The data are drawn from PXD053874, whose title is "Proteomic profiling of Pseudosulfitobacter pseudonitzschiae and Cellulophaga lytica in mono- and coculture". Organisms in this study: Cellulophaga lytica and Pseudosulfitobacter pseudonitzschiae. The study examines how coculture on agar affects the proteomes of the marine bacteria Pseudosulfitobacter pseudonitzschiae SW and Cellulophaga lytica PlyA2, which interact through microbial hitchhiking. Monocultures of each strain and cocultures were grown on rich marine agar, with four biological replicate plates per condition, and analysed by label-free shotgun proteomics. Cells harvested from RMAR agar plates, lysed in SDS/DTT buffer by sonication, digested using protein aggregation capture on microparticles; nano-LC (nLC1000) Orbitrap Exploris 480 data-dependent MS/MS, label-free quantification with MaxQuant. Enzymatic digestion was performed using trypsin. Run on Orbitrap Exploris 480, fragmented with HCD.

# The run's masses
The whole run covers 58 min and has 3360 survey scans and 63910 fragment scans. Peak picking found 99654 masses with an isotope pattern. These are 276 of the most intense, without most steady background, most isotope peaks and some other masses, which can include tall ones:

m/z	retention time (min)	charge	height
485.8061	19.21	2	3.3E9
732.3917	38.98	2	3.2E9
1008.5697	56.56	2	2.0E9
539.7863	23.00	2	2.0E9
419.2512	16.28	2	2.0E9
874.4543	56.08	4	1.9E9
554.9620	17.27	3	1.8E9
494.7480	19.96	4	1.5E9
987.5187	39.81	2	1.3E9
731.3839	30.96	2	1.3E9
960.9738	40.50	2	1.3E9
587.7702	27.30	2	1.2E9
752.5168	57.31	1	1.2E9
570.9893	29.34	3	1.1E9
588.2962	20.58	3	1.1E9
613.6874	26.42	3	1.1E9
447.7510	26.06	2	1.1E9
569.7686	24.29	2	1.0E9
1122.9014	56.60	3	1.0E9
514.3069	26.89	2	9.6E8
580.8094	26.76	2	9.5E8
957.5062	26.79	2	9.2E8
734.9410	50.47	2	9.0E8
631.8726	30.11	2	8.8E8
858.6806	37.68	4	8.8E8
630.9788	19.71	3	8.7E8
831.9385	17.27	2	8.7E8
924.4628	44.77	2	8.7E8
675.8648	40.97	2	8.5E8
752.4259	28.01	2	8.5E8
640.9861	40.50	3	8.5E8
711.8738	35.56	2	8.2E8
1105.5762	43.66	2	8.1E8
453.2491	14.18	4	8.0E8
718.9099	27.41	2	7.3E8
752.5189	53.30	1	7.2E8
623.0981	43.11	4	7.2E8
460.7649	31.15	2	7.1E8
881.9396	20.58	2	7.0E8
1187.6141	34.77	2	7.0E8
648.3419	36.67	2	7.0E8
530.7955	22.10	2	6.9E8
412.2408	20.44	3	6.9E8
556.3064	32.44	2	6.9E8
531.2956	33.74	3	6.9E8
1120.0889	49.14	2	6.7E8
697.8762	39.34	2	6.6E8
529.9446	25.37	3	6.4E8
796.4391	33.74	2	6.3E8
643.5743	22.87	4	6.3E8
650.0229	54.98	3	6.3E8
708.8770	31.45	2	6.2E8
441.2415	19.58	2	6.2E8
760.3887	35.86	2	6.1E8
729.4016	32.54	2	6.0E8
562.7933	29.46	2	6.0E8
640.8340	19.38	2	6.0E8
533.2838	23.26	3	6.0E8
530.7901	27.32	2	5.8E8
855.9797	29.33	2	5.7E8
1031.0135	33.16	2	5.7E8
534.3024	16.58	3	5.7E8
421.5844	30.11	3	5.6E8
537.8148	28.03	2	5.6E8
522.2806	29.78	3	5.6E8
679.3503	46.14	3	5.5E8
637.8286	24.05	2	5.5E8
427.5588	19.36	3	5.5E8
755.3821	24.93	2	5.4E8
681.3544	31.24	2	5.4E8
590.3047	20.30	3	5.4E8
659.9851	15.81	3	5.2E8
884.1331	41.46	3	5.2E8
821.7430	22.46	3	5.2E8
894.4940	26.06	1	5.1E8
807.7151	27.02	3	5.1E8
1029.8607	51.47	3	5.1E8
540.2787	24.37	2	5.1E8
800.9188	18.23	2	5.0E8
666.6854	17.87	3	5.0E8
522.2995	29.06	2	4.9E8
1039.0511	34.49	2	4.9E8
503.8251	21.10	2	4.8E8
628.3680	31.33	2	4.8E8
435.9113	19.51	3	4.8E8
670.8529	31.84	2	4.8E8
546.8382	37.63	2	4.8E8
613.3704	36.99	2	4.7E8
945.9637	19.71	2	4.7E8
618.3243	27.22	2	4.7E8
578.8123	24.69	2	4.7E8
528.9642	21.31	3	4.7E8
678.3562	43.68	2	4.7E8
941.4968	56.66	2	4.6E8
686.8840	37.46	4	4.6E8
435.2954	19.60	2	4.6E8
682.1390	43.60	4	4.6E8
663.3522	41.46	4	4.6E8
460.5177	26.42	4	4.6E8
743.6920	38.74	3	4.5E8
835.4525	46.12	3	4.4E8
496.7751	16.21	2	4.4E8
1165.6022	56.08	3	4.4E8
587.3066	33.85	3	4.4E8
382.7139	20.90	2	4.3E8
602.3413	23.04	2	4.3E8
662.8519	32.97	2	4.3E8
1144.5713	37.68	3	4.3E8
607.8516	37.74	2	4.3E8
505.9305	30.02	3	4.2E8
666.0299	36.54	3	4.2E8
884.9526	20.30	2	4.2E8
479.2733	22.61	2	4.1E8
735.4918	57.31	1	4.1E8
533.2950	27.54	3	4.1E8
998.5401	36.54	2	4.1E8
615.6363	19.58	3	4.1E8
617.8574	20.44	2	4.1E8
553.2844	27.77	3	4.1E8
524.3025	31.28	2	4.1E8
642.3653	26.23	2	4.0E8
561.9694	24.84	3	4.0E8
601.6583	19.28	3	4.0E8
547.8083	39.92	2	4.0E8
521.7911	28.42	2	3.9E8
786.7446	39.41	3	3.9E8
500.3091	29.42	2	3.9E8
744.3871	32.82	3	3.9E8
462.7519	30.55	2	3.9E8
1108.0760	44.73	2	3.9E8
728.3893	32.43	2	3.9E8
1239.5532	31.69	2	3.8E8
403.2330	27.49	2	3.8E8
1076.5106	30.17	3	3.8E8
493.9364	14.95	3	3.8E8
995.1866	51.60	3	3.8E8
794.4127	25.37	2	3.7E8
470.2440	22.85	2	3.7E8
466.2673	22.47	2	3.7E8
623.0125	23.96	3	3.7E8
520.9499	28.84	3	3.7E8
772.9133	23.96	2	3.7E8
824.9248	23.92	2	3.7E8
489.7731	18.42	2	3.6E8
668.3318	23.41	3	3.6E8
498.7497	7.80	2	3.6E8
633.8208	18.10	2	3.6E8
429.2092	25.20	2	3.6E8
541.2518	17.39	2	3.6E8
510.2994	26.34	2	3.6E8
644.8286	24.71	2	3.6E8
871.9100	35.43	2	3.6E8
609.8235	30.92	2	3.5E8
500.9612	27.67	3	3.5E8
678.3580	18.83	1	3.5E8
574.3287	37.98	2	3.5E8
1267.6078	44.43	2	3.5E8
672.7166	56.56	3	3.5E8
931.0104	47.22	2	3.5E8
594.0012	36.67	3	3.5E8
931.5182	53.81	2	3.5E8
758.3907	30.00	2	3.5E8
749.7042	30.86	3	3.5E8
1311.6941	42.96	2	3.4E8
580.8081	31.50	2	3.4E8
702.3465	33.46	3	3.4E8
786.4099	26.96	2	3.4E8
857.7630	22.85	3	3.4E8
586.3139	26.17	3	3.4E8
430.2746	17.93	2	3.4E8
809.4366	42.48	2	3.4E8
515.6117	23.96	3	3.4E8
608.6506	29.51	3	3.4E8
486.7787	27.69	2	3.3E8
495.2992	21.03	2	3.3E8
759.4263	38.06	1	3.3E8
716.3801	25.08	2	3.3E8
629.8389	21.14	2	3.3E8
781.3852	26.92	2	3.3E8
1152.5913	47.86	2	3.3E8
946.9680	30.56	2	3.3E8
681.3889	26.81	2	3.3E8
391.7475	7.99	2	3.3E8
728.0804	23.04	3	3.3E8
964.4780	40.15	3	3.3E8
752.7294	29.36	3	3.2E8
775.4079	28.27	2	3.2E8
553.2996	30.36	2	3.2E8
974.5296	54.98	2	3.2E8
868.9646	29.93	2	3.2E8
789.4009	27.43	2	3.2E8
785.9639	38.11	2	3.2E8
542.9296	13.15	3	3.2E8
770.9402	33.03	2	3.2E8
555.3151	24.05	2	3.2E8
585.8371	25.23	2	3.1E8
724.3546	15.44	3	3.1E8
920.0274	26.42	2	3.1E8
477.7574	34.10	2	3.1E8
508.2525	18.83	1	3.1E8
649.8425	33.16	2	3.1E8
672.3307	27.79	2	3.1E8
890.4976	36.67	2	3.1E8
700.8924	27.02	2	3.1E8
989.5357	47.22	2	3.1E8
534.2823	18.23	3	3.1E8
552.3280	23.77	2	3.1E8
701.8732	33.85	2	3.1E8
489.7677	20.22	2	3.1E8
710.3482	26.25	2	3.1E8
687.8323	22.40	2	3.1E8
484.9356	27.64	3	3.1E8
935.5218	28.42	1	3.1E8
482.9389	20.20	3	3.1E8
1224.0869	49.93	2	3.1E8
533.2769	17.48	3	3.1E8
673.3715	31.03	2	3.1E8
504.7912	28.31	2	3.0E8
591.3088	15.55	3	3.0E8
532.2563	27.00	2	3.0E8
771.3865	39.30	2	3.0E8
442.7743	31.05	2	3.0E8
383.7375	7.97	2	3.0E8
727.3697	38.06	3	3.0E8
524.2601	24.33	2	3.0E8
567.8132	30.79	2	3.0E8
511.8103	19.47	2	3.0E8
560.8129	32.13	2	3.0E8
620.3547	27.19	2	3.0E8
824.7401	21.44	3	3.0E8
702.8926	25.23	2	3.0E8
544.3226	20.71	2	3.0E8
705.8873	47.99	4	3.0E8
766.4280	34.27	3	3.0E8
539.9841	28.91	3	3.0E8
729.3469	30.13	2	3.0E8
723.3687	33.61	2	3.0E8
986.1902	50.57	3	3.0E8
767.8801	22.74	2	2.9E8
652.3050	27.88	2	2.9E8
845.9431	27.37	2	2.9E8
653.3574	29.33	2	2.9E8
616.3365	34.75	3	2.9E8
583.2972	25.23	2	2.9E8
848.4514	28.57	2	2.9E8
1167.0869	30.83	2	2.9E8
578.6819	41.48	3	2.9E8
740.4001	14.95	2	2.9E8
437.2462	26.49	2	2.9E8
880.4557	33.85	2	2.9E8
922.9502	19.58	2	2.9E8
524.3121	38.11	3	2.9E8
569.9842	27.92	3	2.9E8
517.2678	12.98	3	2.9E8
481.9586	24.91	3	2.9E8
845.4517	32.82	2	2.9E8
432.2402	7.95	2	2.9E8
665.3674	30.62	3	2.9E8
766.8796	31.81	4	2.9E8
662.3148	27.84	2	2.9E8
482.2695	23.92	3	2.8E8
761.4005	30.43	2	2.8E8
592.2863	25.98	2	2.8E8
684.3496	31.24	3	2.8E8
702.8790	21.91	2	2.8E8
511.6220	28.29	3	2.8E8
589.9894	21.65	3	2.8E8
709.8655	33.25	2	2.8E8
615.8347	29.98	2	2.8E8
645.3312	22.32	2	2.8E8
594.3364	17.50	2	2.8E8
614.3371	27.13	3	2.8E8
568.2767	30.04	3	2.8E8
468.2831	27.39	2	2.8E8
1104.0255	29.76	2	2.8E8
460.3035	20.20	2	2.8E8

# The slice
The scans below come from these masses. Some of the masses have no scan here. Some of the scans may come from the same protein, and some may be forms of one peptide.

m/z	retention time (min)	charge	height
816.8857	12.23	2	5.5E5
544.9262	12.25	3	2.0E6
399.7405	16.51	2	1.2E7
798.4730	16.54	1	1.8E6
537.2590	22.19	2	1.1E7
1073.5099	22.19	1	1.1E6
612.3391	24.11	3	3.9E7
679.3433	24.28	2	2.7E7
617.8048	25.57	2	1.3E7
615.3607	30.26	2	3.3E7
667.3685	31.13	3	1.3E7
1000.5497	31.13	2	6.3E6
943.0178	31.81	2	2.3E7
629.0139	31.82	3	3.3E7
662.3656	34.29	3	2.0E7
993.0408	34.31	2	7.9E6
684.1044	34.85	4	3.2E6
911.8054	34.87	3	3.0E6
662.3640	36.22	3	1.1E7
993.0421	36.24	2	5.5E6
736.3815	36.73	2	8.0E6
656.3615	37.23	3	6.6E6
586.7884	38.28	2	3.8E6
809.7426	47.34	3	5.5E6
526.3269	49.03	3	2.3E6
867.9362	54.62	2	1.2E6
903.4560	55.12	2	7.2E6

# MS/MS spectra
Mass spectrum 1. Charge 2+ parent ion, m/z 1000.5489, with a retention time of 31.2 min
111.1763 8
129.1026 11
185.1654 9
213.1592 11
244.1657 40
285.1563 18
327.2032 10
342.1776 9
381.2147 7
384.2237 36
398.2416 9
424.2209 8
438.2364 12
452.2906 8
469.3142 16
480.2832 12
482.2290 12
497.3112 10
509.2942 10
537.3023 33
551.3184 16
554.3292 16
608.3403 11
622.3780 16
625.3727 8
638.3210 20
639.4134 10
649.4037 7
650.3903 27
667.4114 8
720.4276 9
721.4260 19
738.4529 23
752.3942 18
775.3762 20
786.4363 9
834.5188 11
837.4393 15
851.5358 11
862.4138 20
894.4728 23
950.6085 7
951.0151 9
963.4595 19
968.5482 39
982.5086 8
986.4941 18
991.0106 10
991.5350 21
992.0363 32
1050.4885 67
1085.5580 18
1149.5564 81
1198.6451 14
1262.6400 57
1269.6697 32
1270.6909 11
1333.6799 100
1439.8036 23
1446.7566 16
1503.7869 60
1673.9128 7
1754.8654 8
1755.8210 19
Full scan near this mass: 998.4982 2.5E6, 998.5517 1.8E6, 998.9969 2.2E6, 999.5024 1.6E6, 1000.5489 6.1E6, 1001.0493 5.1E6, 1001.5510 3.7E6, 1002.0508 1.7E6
Peptide call: VLNGLGIAIVSTSHGVM(ox)TSK, near certain
Source protein: Small ribosomal subunit protein uS8 (rpsH, F0RF06)
Assignments: 129.10 -> y1-H2O+; 185.17 -> a2+; 213.16 -> b2+; 285.16 -> int(LNG); 327.20 -> b3+; 342.18 -> int(NGLG); 384.22 -> b4+; 398.24 -> int(LNGL); 469.31 -> a5+; 480.28 -> b5-NH3+; 482.23 -> y4+; 497.31 -> b5+; 537.30 -> b6-NH3+; 554.33 -> b6+; 638.32 -> y6+; 649.40 -> b7-H2O+; 650.39 -> b7-NH3+; 667.41 -> b7+; 721.43 -> b8-NH3+; 738.45 -> b8+; 752.39 -> y15++; 775.38 -> y7+; 834.52 -> b9-NH3+; 837.44 -> y17++; 851.54 -> b9+; 862.41 -> y8+; 894.47 -> y18++; 950.61 -> b10+; 951.02 -> y19++; 963.46 -> y9+; 968.55 -> precursor-CH4SO++; 986.49 -> y10-CH4SO+; 991.54 -> precursor-H2O++; 992.04 -> precursor-NH3++; 1050.49 -> y10+; 1085.56 -> y11-CH4SO+; 1149.56 -> y11+; 1198.65 -> y12-CH4SO+; 1262.64 -> y12+; 1333.68 -> y13+; 1446.76 -> y14+; 1503.79 -> y15+; 1673.91 -> y17+

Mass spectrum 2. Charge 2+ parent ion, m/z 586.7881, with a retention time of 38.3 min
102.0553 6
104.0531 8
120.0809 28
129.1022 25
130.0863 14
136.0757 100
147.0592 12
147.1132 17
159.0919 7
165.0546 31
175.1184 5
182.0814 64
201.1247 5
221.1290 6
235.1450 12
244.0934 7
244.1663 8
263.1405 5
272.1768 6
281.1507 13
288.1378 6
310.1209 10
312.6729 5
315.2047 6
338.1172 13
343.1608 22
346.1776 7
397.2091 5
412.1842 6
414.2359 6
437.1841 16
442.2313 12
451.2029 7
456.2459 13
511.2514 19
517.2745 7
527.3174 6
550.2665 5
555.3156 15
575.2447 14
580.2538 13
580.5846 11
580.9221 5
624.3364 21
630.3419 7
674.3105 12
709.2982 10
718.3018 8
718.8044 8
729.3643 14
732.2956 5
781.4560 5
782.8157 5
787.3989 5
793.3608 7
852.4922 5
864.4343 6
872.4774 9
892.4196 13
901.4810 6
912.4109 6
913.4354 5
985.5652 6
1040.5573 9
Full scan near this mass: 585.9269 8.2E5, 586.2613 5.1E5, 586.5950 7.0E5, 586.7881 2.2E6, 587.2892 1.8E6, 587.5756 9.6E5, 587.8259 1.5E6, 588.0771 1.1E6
Peptide call: VGGEVLC[+71.0371]YVY, very likely
Source protein: Small ribosomal subunit protein uS8 (rpsH, F0RF06)
Assignments: 102.06 -> E immonium; 129.10 -> a2+; 136.08 -> Y immonium; 182.08 -> y1+; 244.09 -> int(GGE); 263.14 -> y2-H2O+; 281.15 -> y2+; 343.16 -> b4+; 414.24 -> a5+; 437.18 -> int(C[+71.0371]YV); 442.23 -> b5+; 451.20 -> int(LC[+71.0371]Y); 527.32 -> a6+; 555.32 -> b6+; 729.36 -> b7+; 864.43 -> a8+; 892.42 -> b8+

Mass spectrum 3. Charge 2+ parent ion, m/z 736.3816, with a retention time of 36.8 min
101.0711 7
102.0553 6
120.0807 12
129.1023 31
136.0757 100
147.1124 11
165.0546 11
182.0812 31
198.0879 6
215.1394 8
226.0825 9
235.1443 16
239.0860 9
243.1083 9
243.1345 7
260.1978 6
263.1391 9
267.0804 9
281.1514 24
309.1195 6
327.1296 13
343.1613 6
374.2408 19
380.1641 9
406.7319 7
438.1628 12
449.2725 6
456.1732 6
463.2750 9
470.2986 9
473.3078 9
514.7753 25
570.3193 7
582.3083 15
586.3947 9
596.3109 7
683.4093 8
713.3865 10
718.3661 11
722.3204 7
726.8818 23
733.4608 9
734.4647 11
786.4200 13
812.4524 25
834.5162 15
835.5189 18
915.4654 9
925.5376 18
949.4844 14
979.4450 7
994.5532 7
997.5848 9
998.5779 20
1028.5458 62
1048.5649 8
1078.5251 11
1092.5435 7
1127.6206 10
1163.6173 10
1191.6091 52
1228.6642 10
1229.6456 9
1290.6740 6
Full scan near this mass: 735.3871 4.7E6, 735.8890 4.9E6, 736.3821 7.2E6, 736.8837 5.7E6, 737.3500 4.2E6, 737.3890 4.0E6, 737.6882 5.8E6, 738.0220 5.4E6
Against scan 2, the neutral mass is about 299.19 Da heavier. The peaks in common include scan 2's y1+ and y2+. Shifted by that mass: that scan's b7+ to 1028.55 (b10+ here), b8+ to 1191.61 (b11+ here).
Peptide call: LEKVGGEVLCYVY, very likely
Source protein: Small ribosomal subunit protein uS8 (rpsH, F0RF06)
Assignments: 102.06 -> E immonium; 136.08 -> Y immonium; 182.08 -> y1+; 215.14 -> a2+; 239.09 -> int(CY-CO); 243.13 -> b2+; 263.14 -> y2-H2O+; 267.08 -> int(CY); 281.15 -> y2+; 343.16 -> int(VGGE); 380.16 -> int(LCY); 406.73 -> b8++; 463.28 -> b9++; 470.30 -> b4+; 514.78 -> b10++; 596.31 -> b11++; 713.39 -> b7+; 812.45 -> b8+; 925.54 -> b9+; 1028.55 -> b10+; 1163.62 -> a11+; 1191.61 -> b11+; 1229.65 -> y11+; 1290.67 -> b12+

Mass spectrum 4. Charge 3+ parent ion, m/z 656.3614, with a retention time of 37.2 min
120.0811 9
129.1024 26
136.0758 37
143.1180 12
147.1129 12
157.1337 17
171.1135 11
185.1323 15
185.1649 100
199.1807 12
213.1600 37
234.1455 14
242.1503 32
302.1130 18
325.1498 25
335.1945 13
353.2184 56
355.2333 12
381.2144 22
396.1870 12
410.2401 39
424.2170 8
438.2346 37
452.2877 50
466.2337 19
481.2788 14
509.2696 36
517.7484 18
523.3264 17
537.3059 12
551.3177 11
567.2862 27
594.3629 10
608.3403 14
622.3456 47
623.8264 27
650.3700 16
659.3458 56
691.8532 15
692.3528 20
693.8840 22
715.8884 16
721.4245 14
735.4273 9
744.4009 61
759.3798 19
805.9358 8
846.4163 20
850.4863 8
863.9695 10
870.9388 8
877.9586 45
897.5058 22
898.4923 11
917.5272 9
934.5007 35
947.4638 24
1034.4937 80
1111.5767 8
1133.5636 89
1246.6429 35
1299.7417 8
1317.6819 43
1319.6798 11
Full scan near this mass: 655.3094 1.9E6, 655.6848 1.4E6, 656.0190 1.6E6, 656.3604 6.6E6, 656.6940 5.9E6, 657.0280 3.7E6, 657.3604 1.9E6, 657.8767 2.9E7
Relative to scan 1, the neutral mass is about 33.02 Da lighter. Recurring here: that scan's b2+. Moved by the same mass, divided by the ion's charge: scan 1's y18++ to 877.96, y19++ to 934.50.
Peptide call: VLN(-nh3)GLGIAIVSTSHGVMTSK, likely
Source protein: Small ribosomal subunit protein uS8 (rpsH, F0RF06), if the peptide is right
Assignments: 129.10 -> y1-H2O+; 143.12 -> int(GL-CO); 147.11 -> y1+; 171.11 -> int(GL); 185.16 -> a2+; 213.16 -> b2+; 234.15 -> y2+; 242.15 -> int(GIA); 325.15 -> int(N(-nh3)GLG); 335.19 -> y3+; 355.23 -> int(LGIA); 381.21 -> int(LN(-nh3)GL); 466.23 -> y4+; 517.75 -> y10++; 537.31 -> b6+; 567.29 -> y11++; 623.83 -> y12++; 659.35 -> y13++; 715.89 -> y14++; 721.42 -> b8+; 744.40 -> y15++; 759.38 -> y7+; 846.42 -> y8+; 877.96 -> y18++; 934.50 -> y19++; 947.46 -> y9+; 1034.49 -> y10+; 1133.56 -> y11+; 1246.64 -> y12+; 1317.68 -> y13+

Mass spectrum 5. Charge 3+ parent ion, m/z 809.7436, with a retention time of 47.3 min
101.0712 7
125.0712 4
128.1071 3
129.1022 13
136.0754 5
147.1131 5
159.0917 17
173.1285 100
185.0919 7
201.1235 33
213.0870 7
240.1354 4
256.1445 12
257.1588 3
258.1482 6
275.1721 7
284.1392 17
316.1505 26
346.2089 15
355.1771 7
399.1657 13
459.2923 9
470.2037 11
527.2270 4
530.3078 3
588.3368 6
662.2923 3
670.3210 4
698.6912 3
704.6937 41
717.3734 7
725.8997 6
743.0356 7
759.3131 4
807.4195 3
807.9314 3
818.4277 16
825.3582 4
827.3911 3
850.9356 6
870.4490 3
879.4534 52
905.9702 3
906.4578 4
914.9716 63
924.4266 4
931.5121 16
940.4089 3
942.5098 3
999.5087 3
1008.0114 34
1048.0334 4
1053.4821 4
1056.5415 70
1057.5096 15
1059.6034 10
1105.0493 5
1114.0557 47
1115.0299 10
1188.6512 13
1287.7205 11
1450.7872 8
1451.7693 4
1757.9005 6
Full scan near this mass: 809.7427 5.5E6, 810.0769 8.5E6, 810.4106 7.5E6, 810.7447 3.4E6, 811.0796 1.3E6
Peptide call: TVDPWAGSYYVEKLTEEIAQK, near certain
Source protein: methylmalonyl-CoA mutase (Celly_0246, F0RH43)
Assignments: 101.07 -> Q immonium; 129.10 -> y1-H2O+; 136.08 -> Y immonium; 147.11 -> y1+; 159.09 -> W immonium; 173.13 -> a2+; 185.09 -> int(DP-CO); 201.12 -> b2+; 213.09 -> int(DP); 256.14 -> int(PW-CO); 258.15 -> y2-NH3+; 275.17 -> y2+; 284.14 -> int(PW); 316.15 -> b3+; 346.21 -> y3+; 355.18 -> int(PWA); 399.17 -> int(DPW); 459.29 -> y4+; 470.20 -> int(DPWA); 530.31 -> y9++; 588.34 -> y5+; 662.29 -> int(PWAGSY); 670.32 -> b6+; 704.69 -> y18+++; 717.37 -> y6+; 725.90 -> y12++; 743.04 -> y19+++; 807.42 -> y13++; 818.43 -> y7+; 850.94 -> y14++; 870.45 -> y15-H2O++; 879.45 -> y15++; 905.97 -> y16-H2O++; 906.46 -> y16-NH3++; 914.97 -> y16++; 931.51 -> y8+; 1008.01 -> y17++; 1048.03 -> y18-NH3++; 1056.54 -> y18++; 1059.60 -> y9+; 1105.05 -> y19-H2O++; 1114.06 -> y19++; 1188.65 -> y10+; 1287.72 -> y11+; 1450.79 -> y12+; 1757.90 -> y15+

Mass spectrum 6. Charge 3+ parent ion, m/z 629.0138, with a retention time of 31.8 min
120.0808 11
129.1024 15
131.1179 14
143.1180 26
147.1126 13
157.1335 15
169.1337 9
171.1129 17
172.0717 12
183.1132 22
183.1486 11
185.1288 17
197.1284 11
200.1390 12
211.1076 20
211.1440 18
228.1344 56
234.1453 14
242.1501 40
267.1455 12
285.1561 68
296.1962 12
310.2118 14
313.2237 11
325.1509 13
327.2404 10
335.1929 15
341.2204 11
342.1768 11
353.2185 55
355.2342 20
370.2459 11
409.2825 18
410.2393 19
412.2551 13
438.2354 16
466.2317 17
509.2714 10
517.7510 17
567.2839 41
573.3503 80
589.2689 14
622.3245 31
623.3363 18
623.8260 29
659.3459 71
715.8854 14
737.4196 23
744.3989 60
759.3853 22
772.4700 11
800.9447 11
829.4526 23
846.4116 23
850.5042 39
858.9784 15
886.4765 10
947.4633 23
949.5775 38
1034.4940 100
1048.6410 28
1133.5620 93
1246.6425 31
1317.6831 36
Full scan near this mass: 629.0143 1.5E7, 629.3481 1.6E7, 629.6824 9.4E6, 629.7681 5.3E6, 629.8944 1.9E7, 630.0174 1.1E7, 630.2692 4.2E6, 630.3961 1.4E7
Peptide call: LNGLGIAIVSTSHGVMTSK, near certain
Source protein: Small ribosomal subunit protein uS8 (rpsH, F0RF06)
Assignments: 129.10 -> y1-H2O+; 143.12 -> int(GL-CO); 147.11 -> y1+; 157.13 -> int(IA-CO); 171.11 -> int(GL); 172.07 -> int(NG); 185.13 -> int(IA); 200.14 -> a2+; 211.11 -> b2-NH3+; 228.13 -> b2+; 234.15 -> y2+; 242.15 -> int(GIA); 267.15 -> b3-H2O+; 285.16 -> b3+; 335.19 -> y3+; 341.22 -> int(GLGI); 342.18 -> int(NGLG); 355.23 -> int(LGIA); 438.24 -> b5-NH3+; 466.23 -> y4+; 517.75 -> y10++; 567.28 -> y11++; 622.32 -> y6+; 623.34 -> precursor-NH3+++; 623.83 -> y12++; 659.35 -> y13++; 715.89 -> y14++; 744.40 -> y15++; 759.39 -> y7+; 800.94 -> y16++; 829.45 -> y17++; 846.41 -> y8+; 886.48 -> y18++; 947.46 -> y9+; 1034.49 -> y10+; 1133.56 -> y11+; 1246.64 -> y12+; 1317.68 -> y13+

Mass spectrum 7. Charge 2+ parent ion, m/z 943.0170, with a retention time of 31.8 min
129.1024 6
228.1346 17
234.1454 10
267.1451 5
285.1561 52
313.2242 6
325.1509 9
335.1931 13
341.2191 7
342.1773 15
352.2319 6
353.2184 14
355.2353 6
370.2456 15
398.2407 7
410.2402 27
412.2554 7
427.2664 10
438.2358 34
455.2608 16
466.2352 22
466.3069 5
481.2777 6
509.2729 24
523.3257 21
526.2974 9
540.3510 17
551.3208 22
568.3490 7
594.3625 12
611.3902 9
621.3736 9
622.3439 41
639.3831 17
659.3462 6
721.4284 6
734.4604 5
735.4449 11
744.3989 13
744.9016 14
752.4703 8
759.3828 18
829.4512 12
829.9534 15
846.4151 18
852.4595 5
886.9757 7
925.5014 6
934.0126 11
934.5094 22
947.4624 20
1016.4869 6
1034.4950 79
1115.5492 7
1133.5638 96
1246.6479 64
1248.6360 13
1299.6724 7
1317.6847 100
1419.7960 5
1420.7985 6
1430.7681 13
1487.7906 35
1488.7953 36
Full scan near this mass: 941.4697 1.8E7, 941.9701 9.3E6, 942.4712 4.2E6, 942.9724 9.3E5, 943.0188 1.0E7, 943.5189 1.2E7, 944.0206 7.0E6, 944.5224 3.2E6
Same neutral mass as scan 6, in a different charge state and at about the same time. The peaks in common include that scan's y9+, y10+, y11+, y12+, y13+, y13++, y15++ and y17++.
Peptide call: LNGLGIAIVSTSHGVMTSK, near certain
Source protein: Small ribosomal subunit protein uS8 (rpsH, F0RF06)
Assignments: 129.10 -> y1-H2O+; 228.13 -> b2+; 234.15 -> y2+; 267.15 -> b3-H2O+; 285.16 -> b3+; 335.19 -> y3+; 341.22 -> int(GLGI); 342.18 -> int(NGLG); 355.24 -> int(LGIA); 370.25 -> a4+; 398.24 -> b4+; 427.27 -> a5+; 438.24 -> b5-NH3+; 455.26 -> b5+; 466.24 -> y4+; 540.35 -> a6+; 551.32 -> b6-NH3+; 568.35 -> b6+; 611.39 -> a7+; 621.37 -> b7-H2O+; 639.38 -> b7+; 659.35 -> y13++; 734.46 -> b8-H2O+; 735.44 -> b8-NH3+; 744.40 -> y15++; 744.90 -> y15++ M+1; 752.47 -> b8+; 759.38 -> y7+; 829.45 -> y17++; 829.95 -> y17++ M+1; 846.42 -> y8+; 934.01 -> precursor-H2O++; 934.51 -> precursor-NH3++; 947.46 -> y9+; 1016.49 -> y10-H2O+; 1034.50 -> y10+; 1115.55 -> y11-H2O+; 1133.56 -> y11+; 1246.65 -> y12+; 1299.67 -> y13-H2O+; 1317.68 -> y13+; 1419.80 -> b15+; 1420.80 -> b15+ M+1; 1430.77 -> y14+; 1487.79 -> y15+; 1488.80 -> y15+ M+1

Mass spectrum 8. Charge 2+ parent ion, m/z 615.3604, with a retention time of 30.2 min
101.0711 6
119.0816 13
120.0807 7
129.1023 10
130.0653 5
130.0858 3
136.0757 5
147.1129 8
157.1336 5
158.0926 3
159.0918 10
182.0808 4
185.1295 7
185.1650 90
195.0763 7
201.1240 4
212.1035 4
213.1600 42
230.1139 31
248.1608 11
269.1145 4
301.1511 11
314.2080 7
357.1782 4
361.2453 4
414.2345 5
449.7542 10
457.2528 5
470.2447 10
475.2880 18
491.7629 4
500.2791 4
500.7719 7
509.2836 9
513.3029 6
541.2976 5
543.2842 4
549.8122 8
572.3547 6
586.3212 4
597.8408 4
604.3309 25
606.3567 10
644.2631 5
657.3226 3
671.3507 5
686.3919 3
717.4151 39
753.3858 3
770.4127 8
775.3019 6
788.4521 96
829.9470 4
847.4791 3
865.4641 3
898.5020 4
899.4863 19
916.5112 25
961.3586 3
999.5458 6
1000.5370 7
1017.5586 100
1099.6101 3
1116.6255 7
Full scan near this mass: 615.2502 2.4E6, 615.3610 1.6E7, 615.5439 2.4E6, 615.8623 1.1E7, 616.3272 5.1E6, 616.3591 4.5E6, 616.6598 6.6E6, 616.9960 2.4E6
Peptide call: LVTQALENLTK, near certain
Source protein: methylmalonyl-CoA mutase (Celly_0246, F0RH43)
Assignments: 101.07 -> Q immonium; 129.10 -> y1-H2O+; 130.09 -> y1-NH3+; 147.11 -> y1+; 157.13 -> int(AL-CO); 185.13 -> int(AL); 185.17 -> a2+; 201.12 -> int(VT); 212.10 -> int(TQ-H2O); 213.16 -> b2+; 230.11 -> int(TQ); 248.16 -> y2+; 301.15 -> int(TQA); 314.21 -> b3+; 357.18 -> int(LEN); 361.25 -> y3+; 414.23 -> int(TQAL); 449.75 -> y8-H2O++; 475.29 -> y4+; 500.28 -> y9-H2O++; 500.77 -> y9-NH3++; 509.28 -> y9++; 513.30 -> b5+; 549.81 -> y10-H2O++; 586.32 -> y5-H2O+; 604.33 -> y5+; 606.36 -> precursor-H2O++; 717.42 -> y6+; 788.45 -> y7+; 898.50 -> y8-H2O+; 899.49 -> y8-NH3+; 916.51 -> y8+; 999.55 -> y9-H2O+; 1000.54 -> y9-NH3+; 1017.56 -> y9+; 1099.61 -> y10-NH3+; 1116.63 -> y10+

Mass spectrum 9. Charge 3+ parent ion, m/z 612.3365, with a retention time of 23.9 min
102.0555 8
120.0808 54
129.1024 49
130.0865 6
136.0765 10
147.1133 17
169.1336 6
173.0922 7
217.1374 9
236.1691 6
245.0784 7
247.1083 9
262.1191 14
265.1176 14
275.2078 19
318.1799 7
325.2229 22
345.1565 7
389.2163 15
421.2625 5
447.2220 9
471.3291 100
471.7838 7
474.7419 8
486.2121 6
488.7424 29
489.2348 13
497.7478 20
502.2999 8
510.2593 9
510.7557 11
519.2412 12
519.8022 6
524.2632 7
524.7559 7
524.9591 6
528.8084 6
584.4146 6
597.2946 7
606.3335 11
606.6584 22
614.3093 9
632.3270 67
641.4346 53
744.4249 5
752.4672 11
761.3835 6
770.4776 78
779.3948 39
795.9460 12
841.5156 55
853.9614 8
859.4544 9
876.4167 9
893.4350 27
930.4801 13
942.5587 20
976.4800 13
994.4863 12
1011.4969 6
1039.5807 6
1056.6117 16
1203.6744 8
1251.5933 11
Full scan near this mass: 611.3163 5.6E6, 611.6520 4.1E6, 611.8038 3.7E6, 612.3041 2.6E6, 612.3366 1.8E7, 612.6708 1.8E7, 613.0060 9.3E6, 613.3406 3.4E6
Peptide call: KSDTSIFNTAEGIPVKK, near certain
Source protein: methylmalonyl-CoA mutase (Celly_0246, F0RH43)
Assignments: 102.06 -> E immonium; 120.08 -> F immonium; 129.10 -> y1-H2O+; 130.09 -> y1-NH3+; 147.11 -> y1+; 173.09 -> int(TA); 236.17 -> y4++; 262.12 -> int(FN); 275.21 -> y2+; 325.22 -> int(PVK); 421.26 -> y8++; 447.22 -> b8++; 471.33 -> y4+; 471.78 -> y9++; 488.74 -> b9-H2O++; 489.23 -> b9-NH3++; 497.75 -> b9++; 519.24 -> b5+; 519.80 -> y10-H2O++; 524.26 -> b10-H2O++; 524.76 -> b10-NH3++; 528.81 -> y10++; 584.41 -> y5+; 606.33 -> precursor-H2O+++; 606.66 -> precursor-NH3+++; 614.31 -> b6-H2O+; 632.33 -> b6+; 641.43 -> y6+; 752.47 -> y7-H2O+; 761.38 -> b7-H2O+; 770.48 -> y7+; 779.39 -> b7+; 841.52 -> y8+; 853.96 -> y16++; 876.42 -> b8-NH3+; 893.44 -> b8+; 942.56 -> y9+; 976.48 -> b9-H2O+; 994.49 -> b9+; 1039.58 -> y10-NH3+; 1056.61 -> y10+; 1203.67 -> y11+; 1251.59 -> b12+

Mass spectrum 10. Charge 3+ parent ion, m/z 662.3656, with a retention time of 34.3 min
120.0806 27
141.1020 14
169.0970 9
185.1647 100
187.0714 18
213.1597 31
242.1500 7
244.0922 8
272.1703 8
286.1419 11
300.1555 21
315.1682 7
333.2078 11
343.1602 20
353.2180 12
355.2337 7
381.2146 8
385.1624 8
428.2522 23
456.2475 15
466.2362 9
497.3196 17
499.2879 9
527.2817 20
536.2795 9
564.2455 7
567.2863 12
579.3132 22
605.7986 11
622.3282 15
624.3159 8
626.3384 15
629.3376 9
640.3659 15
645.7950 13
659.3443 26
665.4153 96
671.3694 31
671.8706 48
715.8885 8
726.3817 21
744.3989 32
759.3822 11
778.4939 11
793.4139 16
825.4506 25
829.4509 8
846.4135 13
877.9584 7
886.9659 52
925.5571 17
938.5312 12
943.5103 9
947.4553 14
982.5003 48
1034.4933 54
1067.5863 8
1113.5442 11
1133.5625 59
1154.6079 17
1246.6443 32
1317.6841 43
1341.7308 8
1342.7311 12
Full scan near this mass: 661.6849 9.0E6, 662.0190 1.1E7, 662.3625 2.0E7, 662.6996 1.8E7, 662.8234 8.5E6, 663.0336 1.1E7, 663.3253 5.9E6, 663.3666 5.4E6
Relative to scan 1, this peptide measures about 15.01 Da lighter. The peaks in common include scan 1's b2+. Moved by the same mass, divided by the ion's charge: scan 1's y18++ to 886.97, y19++ to 943.51.
Peptide call: VLN(deam)GLGIAIVSTSHGVMTSK, near certain
Source protein: Small ribosomal subunit protein uS8 (rpsH, F0RF06)
Assignments: 185.16 -> a2+; 213.16 -> b2+; 242.15 -> int(GIA); 286.14 -> int(LN(deam)G); 343.16 -> int(N(deam)GLG); 355.23 -> int(LGIA); 466.24 -> y4+; 567.29 -> y11++; 622.33 -> y6+; 629.34 -> y19+++; 659.34 -> y13++; 715.89 -> y14++; 744.40 -> y15++; 759.38 -> y7+; 829.45 -> y17++; 846.41 -> y8+; 877.96 -> y18-H2O++; 886.97 -> y18++; 943.51 -> y19++; 947.46 -> y9+; 1034.49 -> y10+; 1133.56 -> y11+; 1246.64 -> y12+; 1317.68 -> y13+

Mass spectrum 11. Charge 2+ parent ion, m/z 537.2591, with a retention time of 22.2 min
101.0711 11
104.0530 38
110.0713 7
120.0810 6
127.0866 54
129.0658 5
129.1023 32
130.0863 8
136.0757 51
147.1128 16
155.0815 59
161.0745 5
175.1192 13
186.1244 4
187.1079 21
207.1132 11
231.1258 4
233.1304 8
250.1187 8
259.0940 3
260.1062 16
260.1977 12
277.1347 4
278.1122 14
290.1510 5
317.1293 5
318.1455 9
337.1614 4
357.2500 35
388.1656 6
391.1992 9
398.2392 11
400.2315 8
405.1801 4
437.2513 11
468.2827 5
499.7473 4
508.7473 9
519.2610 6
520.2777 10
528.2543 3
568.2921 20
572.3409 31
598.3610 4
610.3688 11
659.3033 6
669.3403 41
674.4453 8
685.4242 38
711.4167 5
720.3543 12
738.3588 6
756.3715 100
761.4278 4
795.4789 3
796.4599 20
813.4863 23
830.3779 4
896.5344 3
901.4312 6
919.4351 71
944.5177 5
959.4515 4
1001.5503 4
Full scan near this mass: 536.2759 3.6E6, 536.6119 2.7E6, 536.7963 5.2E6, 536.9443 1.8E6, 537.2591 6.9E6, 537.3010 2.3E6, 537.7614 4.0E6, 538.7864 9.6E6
Peptide call: GPYSTMYVR, near certain
Source protein: methylmalonyl-CoA mutase (Celly_0246, F0RH43)
Assignments: 104.05 -> M immonium; 127.09 -> a2+; 136.08 -> Y immonium; 155.08 -> b2+; 175.12 -> y1+; 290.15 -> a3+; 318.15 -> b3+; 405.18 -> b4+; 437.25 -> y3+; 499.75 -> y8-H2O++; 508.75 -> y8++; 528.25 -> precursor-H2O++; 568.29 -> y4+; 669.34 -> y5+; 738.36 -> y6-H2O+; 756.37 -> y6+; 901.43 -> y7-H2O+; 919.44 -> y7+

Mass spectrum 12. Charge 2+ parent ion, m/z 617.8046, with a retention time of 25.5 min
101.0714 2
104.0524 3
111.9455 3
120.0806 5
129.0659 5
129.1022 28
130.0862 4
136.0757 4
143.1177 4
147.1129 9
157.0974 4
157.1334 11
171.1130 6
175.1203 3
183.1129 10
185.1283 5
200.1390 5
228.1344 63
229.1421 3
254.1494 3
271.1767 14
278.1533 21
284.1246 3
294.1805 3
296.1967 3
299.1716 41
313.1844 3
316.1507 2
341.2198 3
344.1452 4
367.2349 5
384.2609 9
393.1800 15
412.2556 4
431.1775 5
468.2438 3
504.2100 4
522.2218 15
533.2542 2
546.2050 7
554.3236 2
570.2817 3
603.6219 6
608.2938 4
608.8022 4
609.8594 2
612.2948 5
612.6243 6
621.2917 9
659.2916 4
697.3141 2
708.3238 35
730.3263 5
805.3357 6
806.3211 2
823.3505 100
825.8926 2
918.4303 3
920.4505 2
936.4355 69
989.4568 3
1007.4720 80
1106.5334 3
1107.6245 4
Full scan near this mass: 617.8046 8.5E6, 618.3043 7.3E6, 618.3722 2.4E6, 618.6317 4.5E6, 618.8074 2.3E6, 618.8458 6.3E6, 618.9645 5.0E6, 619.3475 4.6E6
Peptide call: AGVAIDSVEDMK, near certain
Source protein: methylmalonyl-CoA mutase (Celly_0246, F0RH43)
Assignments: 101.07 -> a2+; 104.05 -> M immonium; 129.07 -> b2+; 129.10 -> y1-H2O+; 130.09 -> y1-NH3+; 143.12 -> int(VA-CO); 147.11 -> y1+; 157.10 -> int(GV); 157.13 -> int(AI-CO); 171.11 -> int(VA); 185.13 -> int(AI); 200.14 -> a3+; 228.13 -> b3+; 271.18 -> a4+; 278.15 -> y2+; 299.17 -> b4+; 316.15 -> int(IDS); 341.22 -> int(GVAI); 344.15 -> int(VED); 384.26 -> a5+; 393.18 -> y3+; 412.26 -> b5+; 431.18 -> int(DSVE); 504.21 -> y4-H2O+; 522.22 -> y4+; 608.80 -> precursor-H2O++; 621.29 -> y5+; 708.32 -> y6+; 805.34 -> y7-H2O+; 806.32 -> y7-NH3+; 823.35 -> y7+; 918.43 -> y8-H2O+; 936.44 -> y8+; 989.46 -> y9-H2O+; 1007.47 -> y9+; 1106.53 -> y10+

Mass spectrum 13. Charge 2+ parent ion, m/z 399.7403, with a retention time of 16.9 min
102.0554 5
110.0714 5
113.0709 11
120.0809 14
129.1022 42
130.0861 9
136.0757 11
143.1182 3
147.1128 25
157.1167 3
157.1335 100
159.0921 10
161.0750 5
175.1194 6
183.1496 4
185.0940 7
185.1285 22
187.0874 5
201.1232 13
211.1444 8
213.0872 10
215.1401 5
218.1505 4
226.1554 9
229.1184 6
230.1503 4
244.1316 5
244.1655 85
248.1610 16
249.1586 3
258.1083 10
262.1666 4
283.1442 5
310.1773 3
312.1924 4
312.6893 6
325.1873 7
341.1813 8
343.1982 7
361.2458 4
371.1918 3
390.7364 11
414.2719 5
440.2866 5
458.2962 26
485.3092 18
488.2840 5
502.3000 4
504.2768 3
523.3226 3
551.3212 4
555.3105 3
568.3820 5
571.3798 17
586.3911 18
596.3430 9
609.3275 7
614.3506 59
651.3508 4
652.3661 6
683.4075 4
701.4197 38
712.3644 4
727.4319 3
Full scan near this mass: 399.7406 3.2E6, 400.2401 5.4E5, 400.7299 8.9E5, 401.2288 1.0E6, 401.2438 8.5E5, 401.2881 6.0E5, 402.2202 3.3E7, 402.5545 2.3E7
Peptide call: AIEAGIPK, near certain
Source protein: methylmalonyl-CoA mutase (Celly_0246, F0RH43)
Assignments: 102.06 -> E immonium; 129.10 -> y1-H2O+; 130.09 -> y1-NH3+; 147.11 -> y1+; 157.13 -> a2+; 183.15 -> int(IP-CO); 185.13 -> b2+; 211.14 -> int(IP); 226.16 -> y2-H2O+; 244.17 -> y2+; 258.11 -> int(EAG); 371.19 -> int(IEAG); 390.74 -> precursor-H2O++; 414.27 -> y4+; 485.31 -> y5+; 555.31 -> b6+; 596.34 -> y6-H2O+; 614.35 -> y6+; 652.37 -> b7+; 727.43 -> y7+

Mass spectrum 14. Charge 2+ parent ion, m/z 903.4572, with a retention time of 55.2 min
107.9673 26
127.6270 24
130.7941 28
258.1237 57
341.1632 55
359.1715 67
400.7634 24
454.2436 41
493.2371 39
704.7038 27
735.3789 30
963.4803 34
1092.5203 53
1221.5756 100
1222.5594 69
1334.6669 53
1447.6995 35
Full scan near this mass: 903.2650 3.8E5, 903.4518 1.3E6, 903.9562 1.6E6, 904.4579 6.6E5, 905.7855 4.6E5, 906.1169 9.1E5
Peptide call: AWTLIEEVEELGGMTK, near certain
Source protein: methylmalonyl-CoA mutase (Celly_0246, F0RH43)
Assignments: 258.12 -> b2+; 341.16 -> b3-H2O+; 359.17 -> b3+; 454.24 -> b4-H2O+; 493.24 -> y5+; 735.38 -> y7+; 963.48 -> y9+; 1092.52 -> y10+; 1221.58 -> y11+; 1334.67 -> y12+

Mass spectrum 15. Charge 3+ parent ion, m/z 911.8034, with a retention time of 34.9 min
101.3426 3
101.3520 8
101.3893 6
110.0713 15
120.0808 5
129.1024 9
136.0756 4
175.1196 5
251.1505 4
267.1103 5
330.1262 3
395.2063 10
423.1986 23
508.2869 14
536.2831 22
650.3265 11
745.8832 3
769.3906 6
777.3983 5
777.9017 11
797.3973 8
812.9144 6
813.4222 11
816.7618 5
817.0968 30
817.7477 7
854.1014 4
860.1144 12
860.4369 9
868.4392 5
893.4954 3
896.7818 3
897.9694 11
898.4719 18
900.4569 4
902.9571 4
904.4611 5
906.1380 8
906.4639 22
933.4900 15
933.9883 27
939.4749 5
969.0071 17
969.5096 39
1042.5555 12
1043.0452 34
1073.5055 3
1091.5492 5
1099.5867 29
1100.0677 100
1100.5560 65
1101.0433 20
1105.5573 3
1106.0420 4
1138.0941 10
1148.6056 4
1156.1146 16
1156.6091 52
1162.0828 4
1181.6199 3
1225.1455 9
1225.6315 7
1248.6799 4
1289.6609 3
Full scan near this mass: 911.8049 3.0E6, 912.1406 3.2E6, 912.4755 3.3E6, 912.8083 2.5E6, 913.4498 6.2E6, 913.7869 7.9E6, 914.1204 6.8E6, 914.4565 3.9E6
Peptide call: GVEHLNFAAGLAPNLRGPYSTMYVR, very likely
Source protein: methylmalonyl-CoA mutase (Celly_0246, F0RH43)
Assignments: 110.07 -> H immonium; 120.08 -> F immonium; 129.10 -> a2+; 136.08 -> Y immonium; 175.12 -> y1+; 395.21 -> a4+; 423.20 -> b4+; 508.29 -> a5+; 536.28 -> b5+; 650.33 -> b6+; 777.40 -> y13++; 797.40 -> b7+; 812.91 -> y14++; 813.42 -> y14++ M+1; 816.76 -> y22+++; 868.44 -> b8+; 897.97 -> y16++; 898.47 -> y16++ M+1; 906.14 -> precursor-NH3+++; 933.49 -> y17++; 933.99 -> y17++ M+1; 939.47 -> b9+; 969.01 -> y18++; 969.51 -> y18++ M+1; 1042.56 -> y19++; 1073.51 -> y9+; 1091.55 -> b11-H2O+; 1156.11 -> y21++

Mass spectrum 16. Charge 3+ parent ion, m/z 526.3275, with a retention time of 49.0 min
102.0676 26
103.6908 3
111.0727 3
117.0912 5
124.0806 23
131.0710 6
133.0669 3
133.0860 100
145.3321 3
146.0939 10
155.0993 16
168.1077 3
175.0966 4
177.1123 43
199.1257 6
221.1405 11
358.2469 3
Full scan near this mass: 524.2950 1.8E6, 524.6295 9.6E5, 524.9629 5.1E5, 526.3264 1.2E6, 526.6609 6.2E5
Peptide call: no reliable match

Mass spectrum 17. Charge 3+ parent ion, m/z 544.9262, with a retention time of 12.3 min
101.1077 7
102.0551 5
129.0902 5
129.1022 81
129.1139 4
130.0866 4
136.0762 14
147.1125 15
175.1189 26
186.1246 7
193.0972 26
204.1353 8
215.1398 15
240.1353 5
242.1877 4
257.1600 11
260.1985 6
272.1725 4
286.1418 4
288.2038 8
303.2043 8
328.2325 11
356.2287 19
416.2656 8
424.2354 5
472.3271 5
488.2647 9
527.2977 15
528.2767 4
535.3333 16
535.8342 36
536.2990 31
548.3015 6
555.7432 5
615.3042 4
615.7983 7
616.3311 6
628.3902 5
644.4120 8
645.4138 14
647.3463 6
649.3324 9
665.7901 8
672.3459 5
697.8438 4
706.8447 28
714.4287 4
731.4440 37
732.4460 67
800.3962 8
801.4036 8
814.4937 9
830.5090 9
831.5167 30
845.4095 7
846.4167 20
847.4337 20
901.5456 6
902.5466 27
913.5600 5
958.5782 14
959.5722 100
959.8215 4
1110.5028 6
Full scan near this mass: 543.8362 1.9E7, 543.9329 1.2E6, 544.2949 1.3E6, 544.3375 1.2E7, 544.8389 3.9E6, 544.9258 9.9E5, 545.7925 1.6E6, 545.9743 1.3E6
Peptide call: GYDSDHERVVGDVGK, very likely
Source protein: methylmalonyl-CoA mutase (Celly_0246, F0RH43)
Assignments: 101.11 -> K immonium; 102.06 -> E immonium; 129.10 -> y1-H2O+; 129.11 -> R immonium; 130.09 -> y1-NH3+; 136.08 -> Y immonium; 147.11 -> y1+; 193.10 -> a2+; 204.14 -> y2+; 303.20 -> y3+; 548.30 -> y10++; 649.33 -> y12++; 665.79 -> b12++; 697.84 -> y13-H2O++; 706.84 -> y13++
Probable co-eluting peptide: KGAVSTAVVVR (2+, m/z 543.84): 175.12 -> y1+; 186.12 -> b2+; 257.16 -> b3+; 356.23 -> b4+; 472.33 -> y4+; 644.41 -> y6+; 731.44 -> y7+; 830.51 -> y8+; 901.55 -> y9+; 958.58 -> y10+

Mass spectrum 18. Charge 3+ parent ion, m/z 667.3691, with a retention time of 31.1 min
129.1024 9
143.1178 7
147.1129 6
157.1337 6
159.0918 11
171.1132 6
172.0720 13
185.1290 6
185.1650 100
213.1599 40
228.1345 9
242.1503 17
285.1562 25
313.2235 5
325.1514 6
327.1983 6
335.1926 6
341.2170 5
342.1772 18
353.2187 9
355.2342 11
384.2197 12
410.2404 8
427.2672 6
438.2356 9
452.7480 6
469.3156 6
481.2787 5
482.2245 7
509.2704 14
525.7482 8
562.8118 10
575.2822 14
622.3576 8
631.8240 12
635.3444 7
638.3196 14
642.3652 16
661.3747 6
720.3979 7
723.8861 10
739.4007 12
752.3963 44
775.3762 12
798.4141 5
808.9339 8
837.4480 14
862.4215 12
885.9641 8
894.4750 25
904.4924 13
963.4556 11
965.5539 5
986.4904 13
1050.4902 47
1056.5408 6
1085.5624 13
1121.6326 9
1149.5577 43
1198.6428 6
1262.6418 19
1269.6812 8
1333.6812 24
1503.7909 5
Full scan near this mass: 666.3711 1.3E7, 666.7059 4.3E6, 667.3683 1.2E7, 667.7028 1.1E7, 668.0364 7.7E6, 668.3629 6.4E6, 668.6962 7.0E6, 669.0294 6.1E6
Same neutral mass as scan 1, in a different charge state and at about the same time. The peaks in common include that scan's y10+, y11+, y12+, y13+, y15+, y15++, y17++ and y18++.
Peptide call: VLNGLGIAIVSTSHGVM(ox)TSK, near certain
Source protein: Small ribosomal subunit protein uS8 (rpsH, F0RF06)
Assignments: 129.10 -> y1-H2O+; 143.12 -> int(GL-CO); 147.11 -> y1+; 157.13 -> int(IA-CO); 171.11 -> int(GL); 172.07 -> int(NG); 185.13 -> int(IA); 185.17 -> a2+; 213.16 -> b2+; 228.13 -> int(LN); 242.15 -> int(GIA); 285.16 -> int(LNG); 335.19 -> y3+; 341.22 -> int(GLGI); 342.18 -> int(NGLG); 355.23 -> int(LGIA); 482.22 -> y4+; 525.75 -> y10++; 575.28 -> y11++; 631.82 -> y12++; 638.32 -> y6+; 720.40 -> y15-CH4SO++; 723.89 -> y14++; 752.40 -> y15++; 775.38 -> y7+; 798.41 -> y8-CH4SO+; 808.93 -> y16++; 837.45 -> y17++; 885.96 -> y18-NH3++; 894.48 -> y18++; 963.46 -> y9+; 986.49 -> y10-CH4SO+; 1050.49 -> y10+; 1085.56 -> y11-CH4SO+; 1149.56 -> y11+; 1198.64 -> y12-CH4SO+; 1262.64 -> y12+; 1269.68 -> y13-CH4SO+; 1333.68 -> y13+; 1503.79 -> y15+

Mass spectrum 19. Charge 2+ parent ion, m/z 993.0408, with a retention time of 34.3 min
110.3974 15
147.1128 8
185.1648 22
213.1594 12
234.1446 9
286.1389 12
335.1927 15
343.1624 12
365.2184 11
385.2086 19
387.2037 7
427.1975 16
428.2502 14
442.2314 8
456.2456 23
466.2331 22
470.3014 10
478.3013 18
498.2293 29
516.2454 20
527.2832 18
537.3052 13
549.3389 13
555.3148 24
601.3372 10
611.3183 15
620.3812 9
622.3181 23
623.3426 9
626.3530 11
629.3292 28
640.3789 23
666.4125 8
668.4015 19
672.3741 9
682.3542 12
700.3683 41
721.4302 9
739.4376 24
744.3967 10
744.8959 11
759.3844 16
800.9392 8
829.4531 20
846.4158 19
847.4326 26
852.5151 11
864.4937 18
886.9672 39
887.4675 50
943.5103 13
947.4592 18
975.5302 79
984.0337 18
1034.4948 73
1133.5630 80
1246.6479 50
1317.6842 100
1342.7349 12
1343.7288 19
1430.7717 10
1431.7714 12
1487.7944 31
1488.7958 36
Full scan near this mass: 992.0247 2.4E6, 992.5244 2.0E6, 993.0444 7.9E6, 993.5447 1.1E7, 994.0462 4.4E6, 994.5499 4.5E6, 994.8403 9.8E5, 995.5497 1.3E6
Same neutral mass as scan 10, at another charge and at about the same time. Recurring here: scan 10's y10+, y11+, y12+, y13+, y15++, y17++, y18++ and y19++.
Peptide call: VLN(deam)GLGIAIVSTSHGVMTSK, near certain
Source protein: Small ribosomal subunit protein uS8 (rpsH, F0RF06)
Assignments: 147.11 -> y1+; 185.16 -> a2+; 213.16 -> b2+; 234.14 -> y2+; 286.14 -> int(LN(deam)G); 335.19 -> y3+; 343.16 -> int(N(deam)GLG); 385.21 -> b4+; 466.23 -> y4+; 537.31 -> b6-H2O+; 555.31 -> b6+; 622.32 -> y6+; 668.40 -> b7+; 721.43 -> b8-H2O+; 739.44 -> b8+; 744.40 -> y15++; 744.90 -> y15++ M+1; 759.38 -> y7+; 800.94 -> y16++; 829.45 -> y17++; 846.42 -> y8+; 852.52 -> b9+; 886.97 -> y18++; 887.47 -> y18++ M+1; 943.51 -> y19++; 947.46 -> y9+; 984.03 -> precursor-H2O++; 1034.49 -> y10+; 1133.56 -> y11+; 1246.65 -> y12+; 1317.68 -> y13+; 1430.77 -> y14+; 1431.77 -> y14+ M+1; 1487.79 -> y15+; 1488.80 -> y15+ M+1

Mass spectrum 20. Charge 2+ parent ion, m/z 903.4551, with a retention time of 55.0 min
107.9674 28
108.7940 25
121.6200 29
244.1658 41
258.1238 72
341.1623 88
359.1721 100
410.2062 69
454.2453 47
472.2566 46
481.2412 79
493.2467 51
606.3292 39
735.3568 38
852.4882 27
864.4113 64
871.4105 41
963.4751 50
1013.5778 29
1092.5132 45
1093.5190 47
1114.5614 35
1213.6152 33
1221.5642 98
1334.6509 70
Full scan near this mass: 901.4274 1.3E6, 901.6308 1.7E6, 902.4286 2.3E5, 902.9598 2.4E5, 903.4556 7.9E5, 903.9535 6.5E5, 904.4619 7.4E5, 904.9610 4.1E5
Same precursor as scan 14 and at about the same time. The peaks in common include scan 14's b2+, b3+, y5+, y9+, y10+, y11+ and y12+.
Peptide call: AWTLIEEVEELGGMTK, near certain
Source protein: methylmalonyl-CoA mutase (Celly_0246, F0RH43)
Assignments: 258.12 -> b2+; 341.16 -> b3-H2O+; 359.17 -> b3+; 454.25 -> b4-H2O+; 472.26 -> b4+; 493.25 -> y5+; 606.33 -> y6+; 864.41 -> y8+; 963.48 -> y9+; 1092.51 -> y10+; 1093.52 -> y10+ M+1; 1221.56 -> y11+; 1334.65 -> y12+

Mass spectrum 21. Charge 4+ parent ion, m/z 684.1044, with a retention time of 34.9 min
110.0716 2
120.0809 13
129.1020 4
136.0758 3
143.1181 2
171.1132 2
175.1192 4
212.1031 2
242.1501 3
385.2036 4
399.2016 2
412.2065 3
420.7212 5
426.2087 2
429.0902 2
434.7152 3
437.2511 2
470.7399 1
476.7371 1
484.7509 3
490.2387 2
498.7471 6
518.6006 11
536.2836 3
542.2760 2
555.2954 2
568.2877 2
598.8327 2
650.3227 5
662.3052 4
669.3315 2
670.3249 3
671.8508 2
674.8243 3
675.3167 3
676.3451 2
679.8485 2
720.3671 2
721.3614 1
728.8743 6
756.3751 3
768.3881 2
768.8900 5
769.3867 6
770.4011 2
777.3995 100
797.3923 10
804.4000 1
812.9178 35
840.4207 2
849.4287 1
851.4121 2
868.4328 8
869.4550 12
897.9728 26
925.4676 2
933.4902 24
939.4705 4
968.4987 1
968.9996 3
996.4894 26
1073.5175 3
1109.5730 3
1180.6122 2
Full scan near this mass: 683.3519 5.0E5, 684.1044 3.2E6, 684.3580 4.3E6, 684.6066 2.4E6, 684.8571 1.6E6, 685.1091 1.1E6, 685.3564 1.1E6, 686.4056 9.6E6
The same neutral mass as scan 15, in a different charge state and at about the same time. Recurring here: scan 15's b9+, y1+, y9+, y13++, y14++, y16++, y17++ and y18++.
Peptide call: GVEHLNFAAGLAPNLRGPYSTMYVR, near certain
Source protein: methylmalonyl-CoA mutase (Celly_0246, F0RH43)
Assignments: 110.07 -> H immonium; 120.08 -> F immonium; 129.10 -> a2+; 136.08 -> Y immonium; 143.12 -> int(GL-CO); 171.11 -> int(GL); 175.12 -> y1+; 212.10 -> b4++; 242.15 -> int(AGL); 399.20 -> b7++; 426.21 -> b8-NH3++; 434.72 -> b8++; 437.25 -> y3+; 490.24 -> b10-NH3++; 498.75 -> b10++; 518.60 -> y13+++; 536.28 -> b5+; 542.28 -> y14+++; 555.30 -> b11++; 568.29 -> y4+; 650.32 -> b6+; 669.33 -> y5+; 671.85 -> y11++; 679.85 -> precursor-NH3++++; 720.37 -> y12-NH3++; 728.87 -> y12++; 756.38 -> y6+; 768.39 -> y13-H2O++; 768.89 -> y13-NH3++; 769.39 -> y13-NH3++ M+1; 777.40 -> y13++; 797.39 -> b7+; 804.40 -> y14-NH3++; 812.92 -> y14++; 851.41 -> b8-NH3+; 868.43 -> b8+; 869.46 -> y15++; 897.97 -> y16++; 933.49 -> y17++; 939.47 -> b9+; 968.50 -> a10+; 969.00 -> y18++; 996.49 -> b10+; 1073.52 -> y9+; 1109.57 -> b11+; 1180.61 -> b12+

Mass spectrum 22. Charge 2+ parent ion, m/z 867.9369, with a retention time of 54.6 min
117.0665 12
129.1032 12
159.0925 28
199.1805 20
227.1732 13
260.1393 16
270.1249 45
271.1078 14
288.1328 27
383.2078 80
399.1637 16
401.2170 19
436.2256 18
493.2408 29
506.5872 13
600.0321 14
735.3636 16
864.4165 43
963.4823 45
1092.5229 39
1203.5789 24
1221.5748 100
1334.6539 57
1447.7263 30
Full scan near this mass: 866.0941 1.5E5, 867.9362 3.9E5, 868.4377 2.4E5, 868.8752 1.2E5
Against scan 20, the neutral mass is about 71.04 Da lighter. Recurring here: that scan's y5+, y8+, y9+, y10+, y11+ and y12+. Shifted by that mass: scan 20's b3+ to 288.13 (b2+ here), b4+ to 401.22 (b3+ here).
Peptide call: WTLIEEVEELGGMTK, near certain
Source protein: methylmalonyl-CoA mutase (Celly_0246, F0RH43)
Assignments: 129.10 -> y1-H2O+; 159.09 -> W immonium; 199.18 -> int(LI-CO); 227.17 -> int(LI); 260.14 -> a2+; 270.12 -> b2-H2O+; 288.13 -> b2+; 383.21 -> b3-H2O+; 401.22 -> b3+; 436.23 -> y4+; 493.24 -> y5+; 735.36 -> y7+; 864.42 -> y8+; 963.48 -> y9+; 1092.52 -> y10+; 1203.58 -> y11-H2O+; 1221.57 -> y11+; 1334.65 -> y12+; 1447.73 -> y13+

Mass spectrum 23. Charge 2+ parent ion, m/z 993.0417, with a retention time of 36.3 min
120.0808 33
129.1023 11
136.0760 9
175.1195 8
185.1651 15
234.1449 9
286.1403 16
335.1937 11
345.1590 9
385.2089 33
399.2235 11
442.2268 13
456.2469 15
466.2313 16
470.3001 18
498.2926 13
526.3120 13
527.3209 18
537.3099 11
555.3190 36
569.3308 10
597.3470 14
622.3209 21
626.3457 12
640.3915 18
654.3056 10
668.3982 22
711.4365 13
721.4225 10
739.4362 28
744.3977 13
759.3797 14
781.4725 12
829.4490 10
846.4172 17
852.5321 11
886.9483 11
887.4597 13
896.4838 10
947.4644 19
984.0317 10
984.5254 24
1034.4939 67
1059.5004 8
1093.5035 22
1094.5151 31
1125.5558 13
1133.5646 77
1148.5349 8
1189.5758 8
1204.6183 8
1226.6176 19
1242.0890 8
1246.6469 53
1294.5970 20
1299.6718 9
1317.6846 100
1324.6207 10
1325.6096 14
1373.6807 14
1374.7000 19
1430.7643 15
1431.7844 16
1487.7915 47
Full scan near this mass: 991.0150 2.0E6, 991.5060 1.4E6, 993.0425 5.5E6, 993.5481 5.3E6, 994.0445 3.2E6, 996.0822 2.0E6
Same precursor as scan 19, but 2 min later. Recurring here: scan 19's y10+, y11+, y12+, y13+, y14+, y15+, y15++ and y17++.
Peptide call: VLN(deam)GLGIAIVSTSHGVMTSK, very likely
Source protein: Small ribosomal subunit protein uS8 (rpsH, F0RF06)
Assignments: 129.10 -> y1-H2O+; 185.17 -> a2+; 234.14 -> y2+; 286.14 -> int(LN(deam)G); 335.19 -> y3+; 385.21 -> b4+; 399.22 -> int(LN(deam)GL); 466.23 -> y4+; 470.30 -> a5+; 498.29 -> b5+; 527.32 -> a6+; 537.31 -> b6-H2O+; 555.32 -> b6+; 622.32 -> y6+; 668.40 -> b7+; 711.44 -> a8+; 721.42 -> b8-H2O+; 739.44 -> b8+; 744.40 -> y15++; 759.38 -> y7+; 829.45 -> y17++; 846.42 -> y8+; 947.46 -> y9+; 984.03 -> precursor-H2O++; 984.53 -> precursor-NH3++; 1034.49 -> y10+; 1133.56 -> y11+; 1246.65 -> y12+; 1299.67 -> y13-H2O+; 1317.68 -> y13+; 1430.76 -> y14+; 1487.79 -> y15+

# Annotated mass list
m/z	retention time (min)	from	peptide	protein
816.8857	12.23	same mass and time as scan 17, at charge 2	GYDSDHERVVGDVGK	methylmalonyl-CoA mutase (F0RH43)
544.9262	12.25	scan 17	GYDSDHERVVGDVGK	methylmalonyl-CoA mutase (F0RH43)
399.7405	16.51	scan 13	AIEAGIPK	methylmalonyl-CoA mutase (F0RH43)
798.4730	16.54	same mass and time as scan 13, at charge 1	AIEAGIPK	methylmalonyl-CoA mutase (F0RH43)
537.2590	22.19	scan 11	GPYSTMYVR	methylmalonyl-CoA mutase (F0RH43)
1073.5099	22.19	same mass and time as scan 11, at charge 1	GPYSTMYVR	methylmalonyl-CoA mutase (F0RH43)
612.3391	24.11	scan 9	KSDTSIFNTAEGIPVKK	methylmalonyl-CoA mutase (F0RH43)
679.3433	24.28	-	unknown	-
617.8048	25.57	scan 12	AGVAIDSVEDMK	methylmalonyl-CoA mutase (F0RH43)
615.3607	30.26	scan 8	LVTQALENLTK	methylmalonyl-CoA mutase (F0RH43)
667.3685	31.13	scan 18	VLNGLGIAIVSTSHGVM(ox)TSK	rpsH
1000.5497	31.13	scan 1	VLNGLGIAIVSTSHGVM(ox)TSK	rpsH
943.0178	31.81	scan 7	LNGLGIAIVSTSHGVMTSK	rpsH
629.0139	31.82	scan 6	LNGLGIAIVSTSHGVMTSK	rpsH
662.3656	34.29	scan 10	VLN(deam)GLGIAIVSTSHGVMTSK	rpsH
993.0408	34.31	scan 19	VLN(deam)GLGIAIVSTSHGVMTSK	rpsH
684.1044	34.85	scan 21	GVEHLNFAAGLAPNLRGPYSTMYVR	methylmalonyl-CoA mutase (F0RH43)
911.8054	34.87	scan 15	GVEHLNFAAGLAPNLRGPYSTMYVR	methylmalonyl-CoA mutase (F0RH43)
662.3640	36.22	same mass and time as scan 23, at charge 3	VLN(deam)GLGIAIVSTSHGVMTSK	rpsH
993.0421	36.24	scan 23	VLN(deam)GLGIAIVSTSHGVMTSK	rpsH
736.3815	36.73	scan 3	LEKVGGEVLCYVY	rpsH
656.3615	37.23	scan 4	VLN(-nh3)GLGIAIVSTSHGVMTSK (uncertain)	rpsH, if the peptide is right
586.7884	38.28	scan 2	VGGEVLC[+71.0371]YVY	rpsH
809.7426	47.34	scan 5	TVDPWAGSYYVEKLTEEIAQK	methylmalonyl-CoA mutase (F0RH43)
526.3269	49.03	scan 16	unknown	-
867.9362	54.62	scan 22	WTLIEEVEELGGMTK	methylmalonyl-CoA mutase (F0RH43)
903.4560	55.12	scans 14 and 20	AWTLIEEVEELGGMTK	methylmalonyl-CoA mutase (F0RH43)

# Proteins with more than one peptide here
- Scans 1, 2, 3, 6, 7, 10, 18, 19 and 23: 4 peptides of Small ribosomal subunit protein uS8 (rpsH, F0RF06). These scans cover residues 97-116 and 120-132 of its 132 residues. Scan 4 may belong here too.
- Scans 5, 8, 9, 11, 12, 13, 14, 15, 17, 20, 21 and 22: 10 peptides of methylmalonyl-CoA mutase (Celly_0246, F0RH43). These scans cover residues 19-35, 44-68, 111-137, 386-430 and 494-504 of its 715 residues.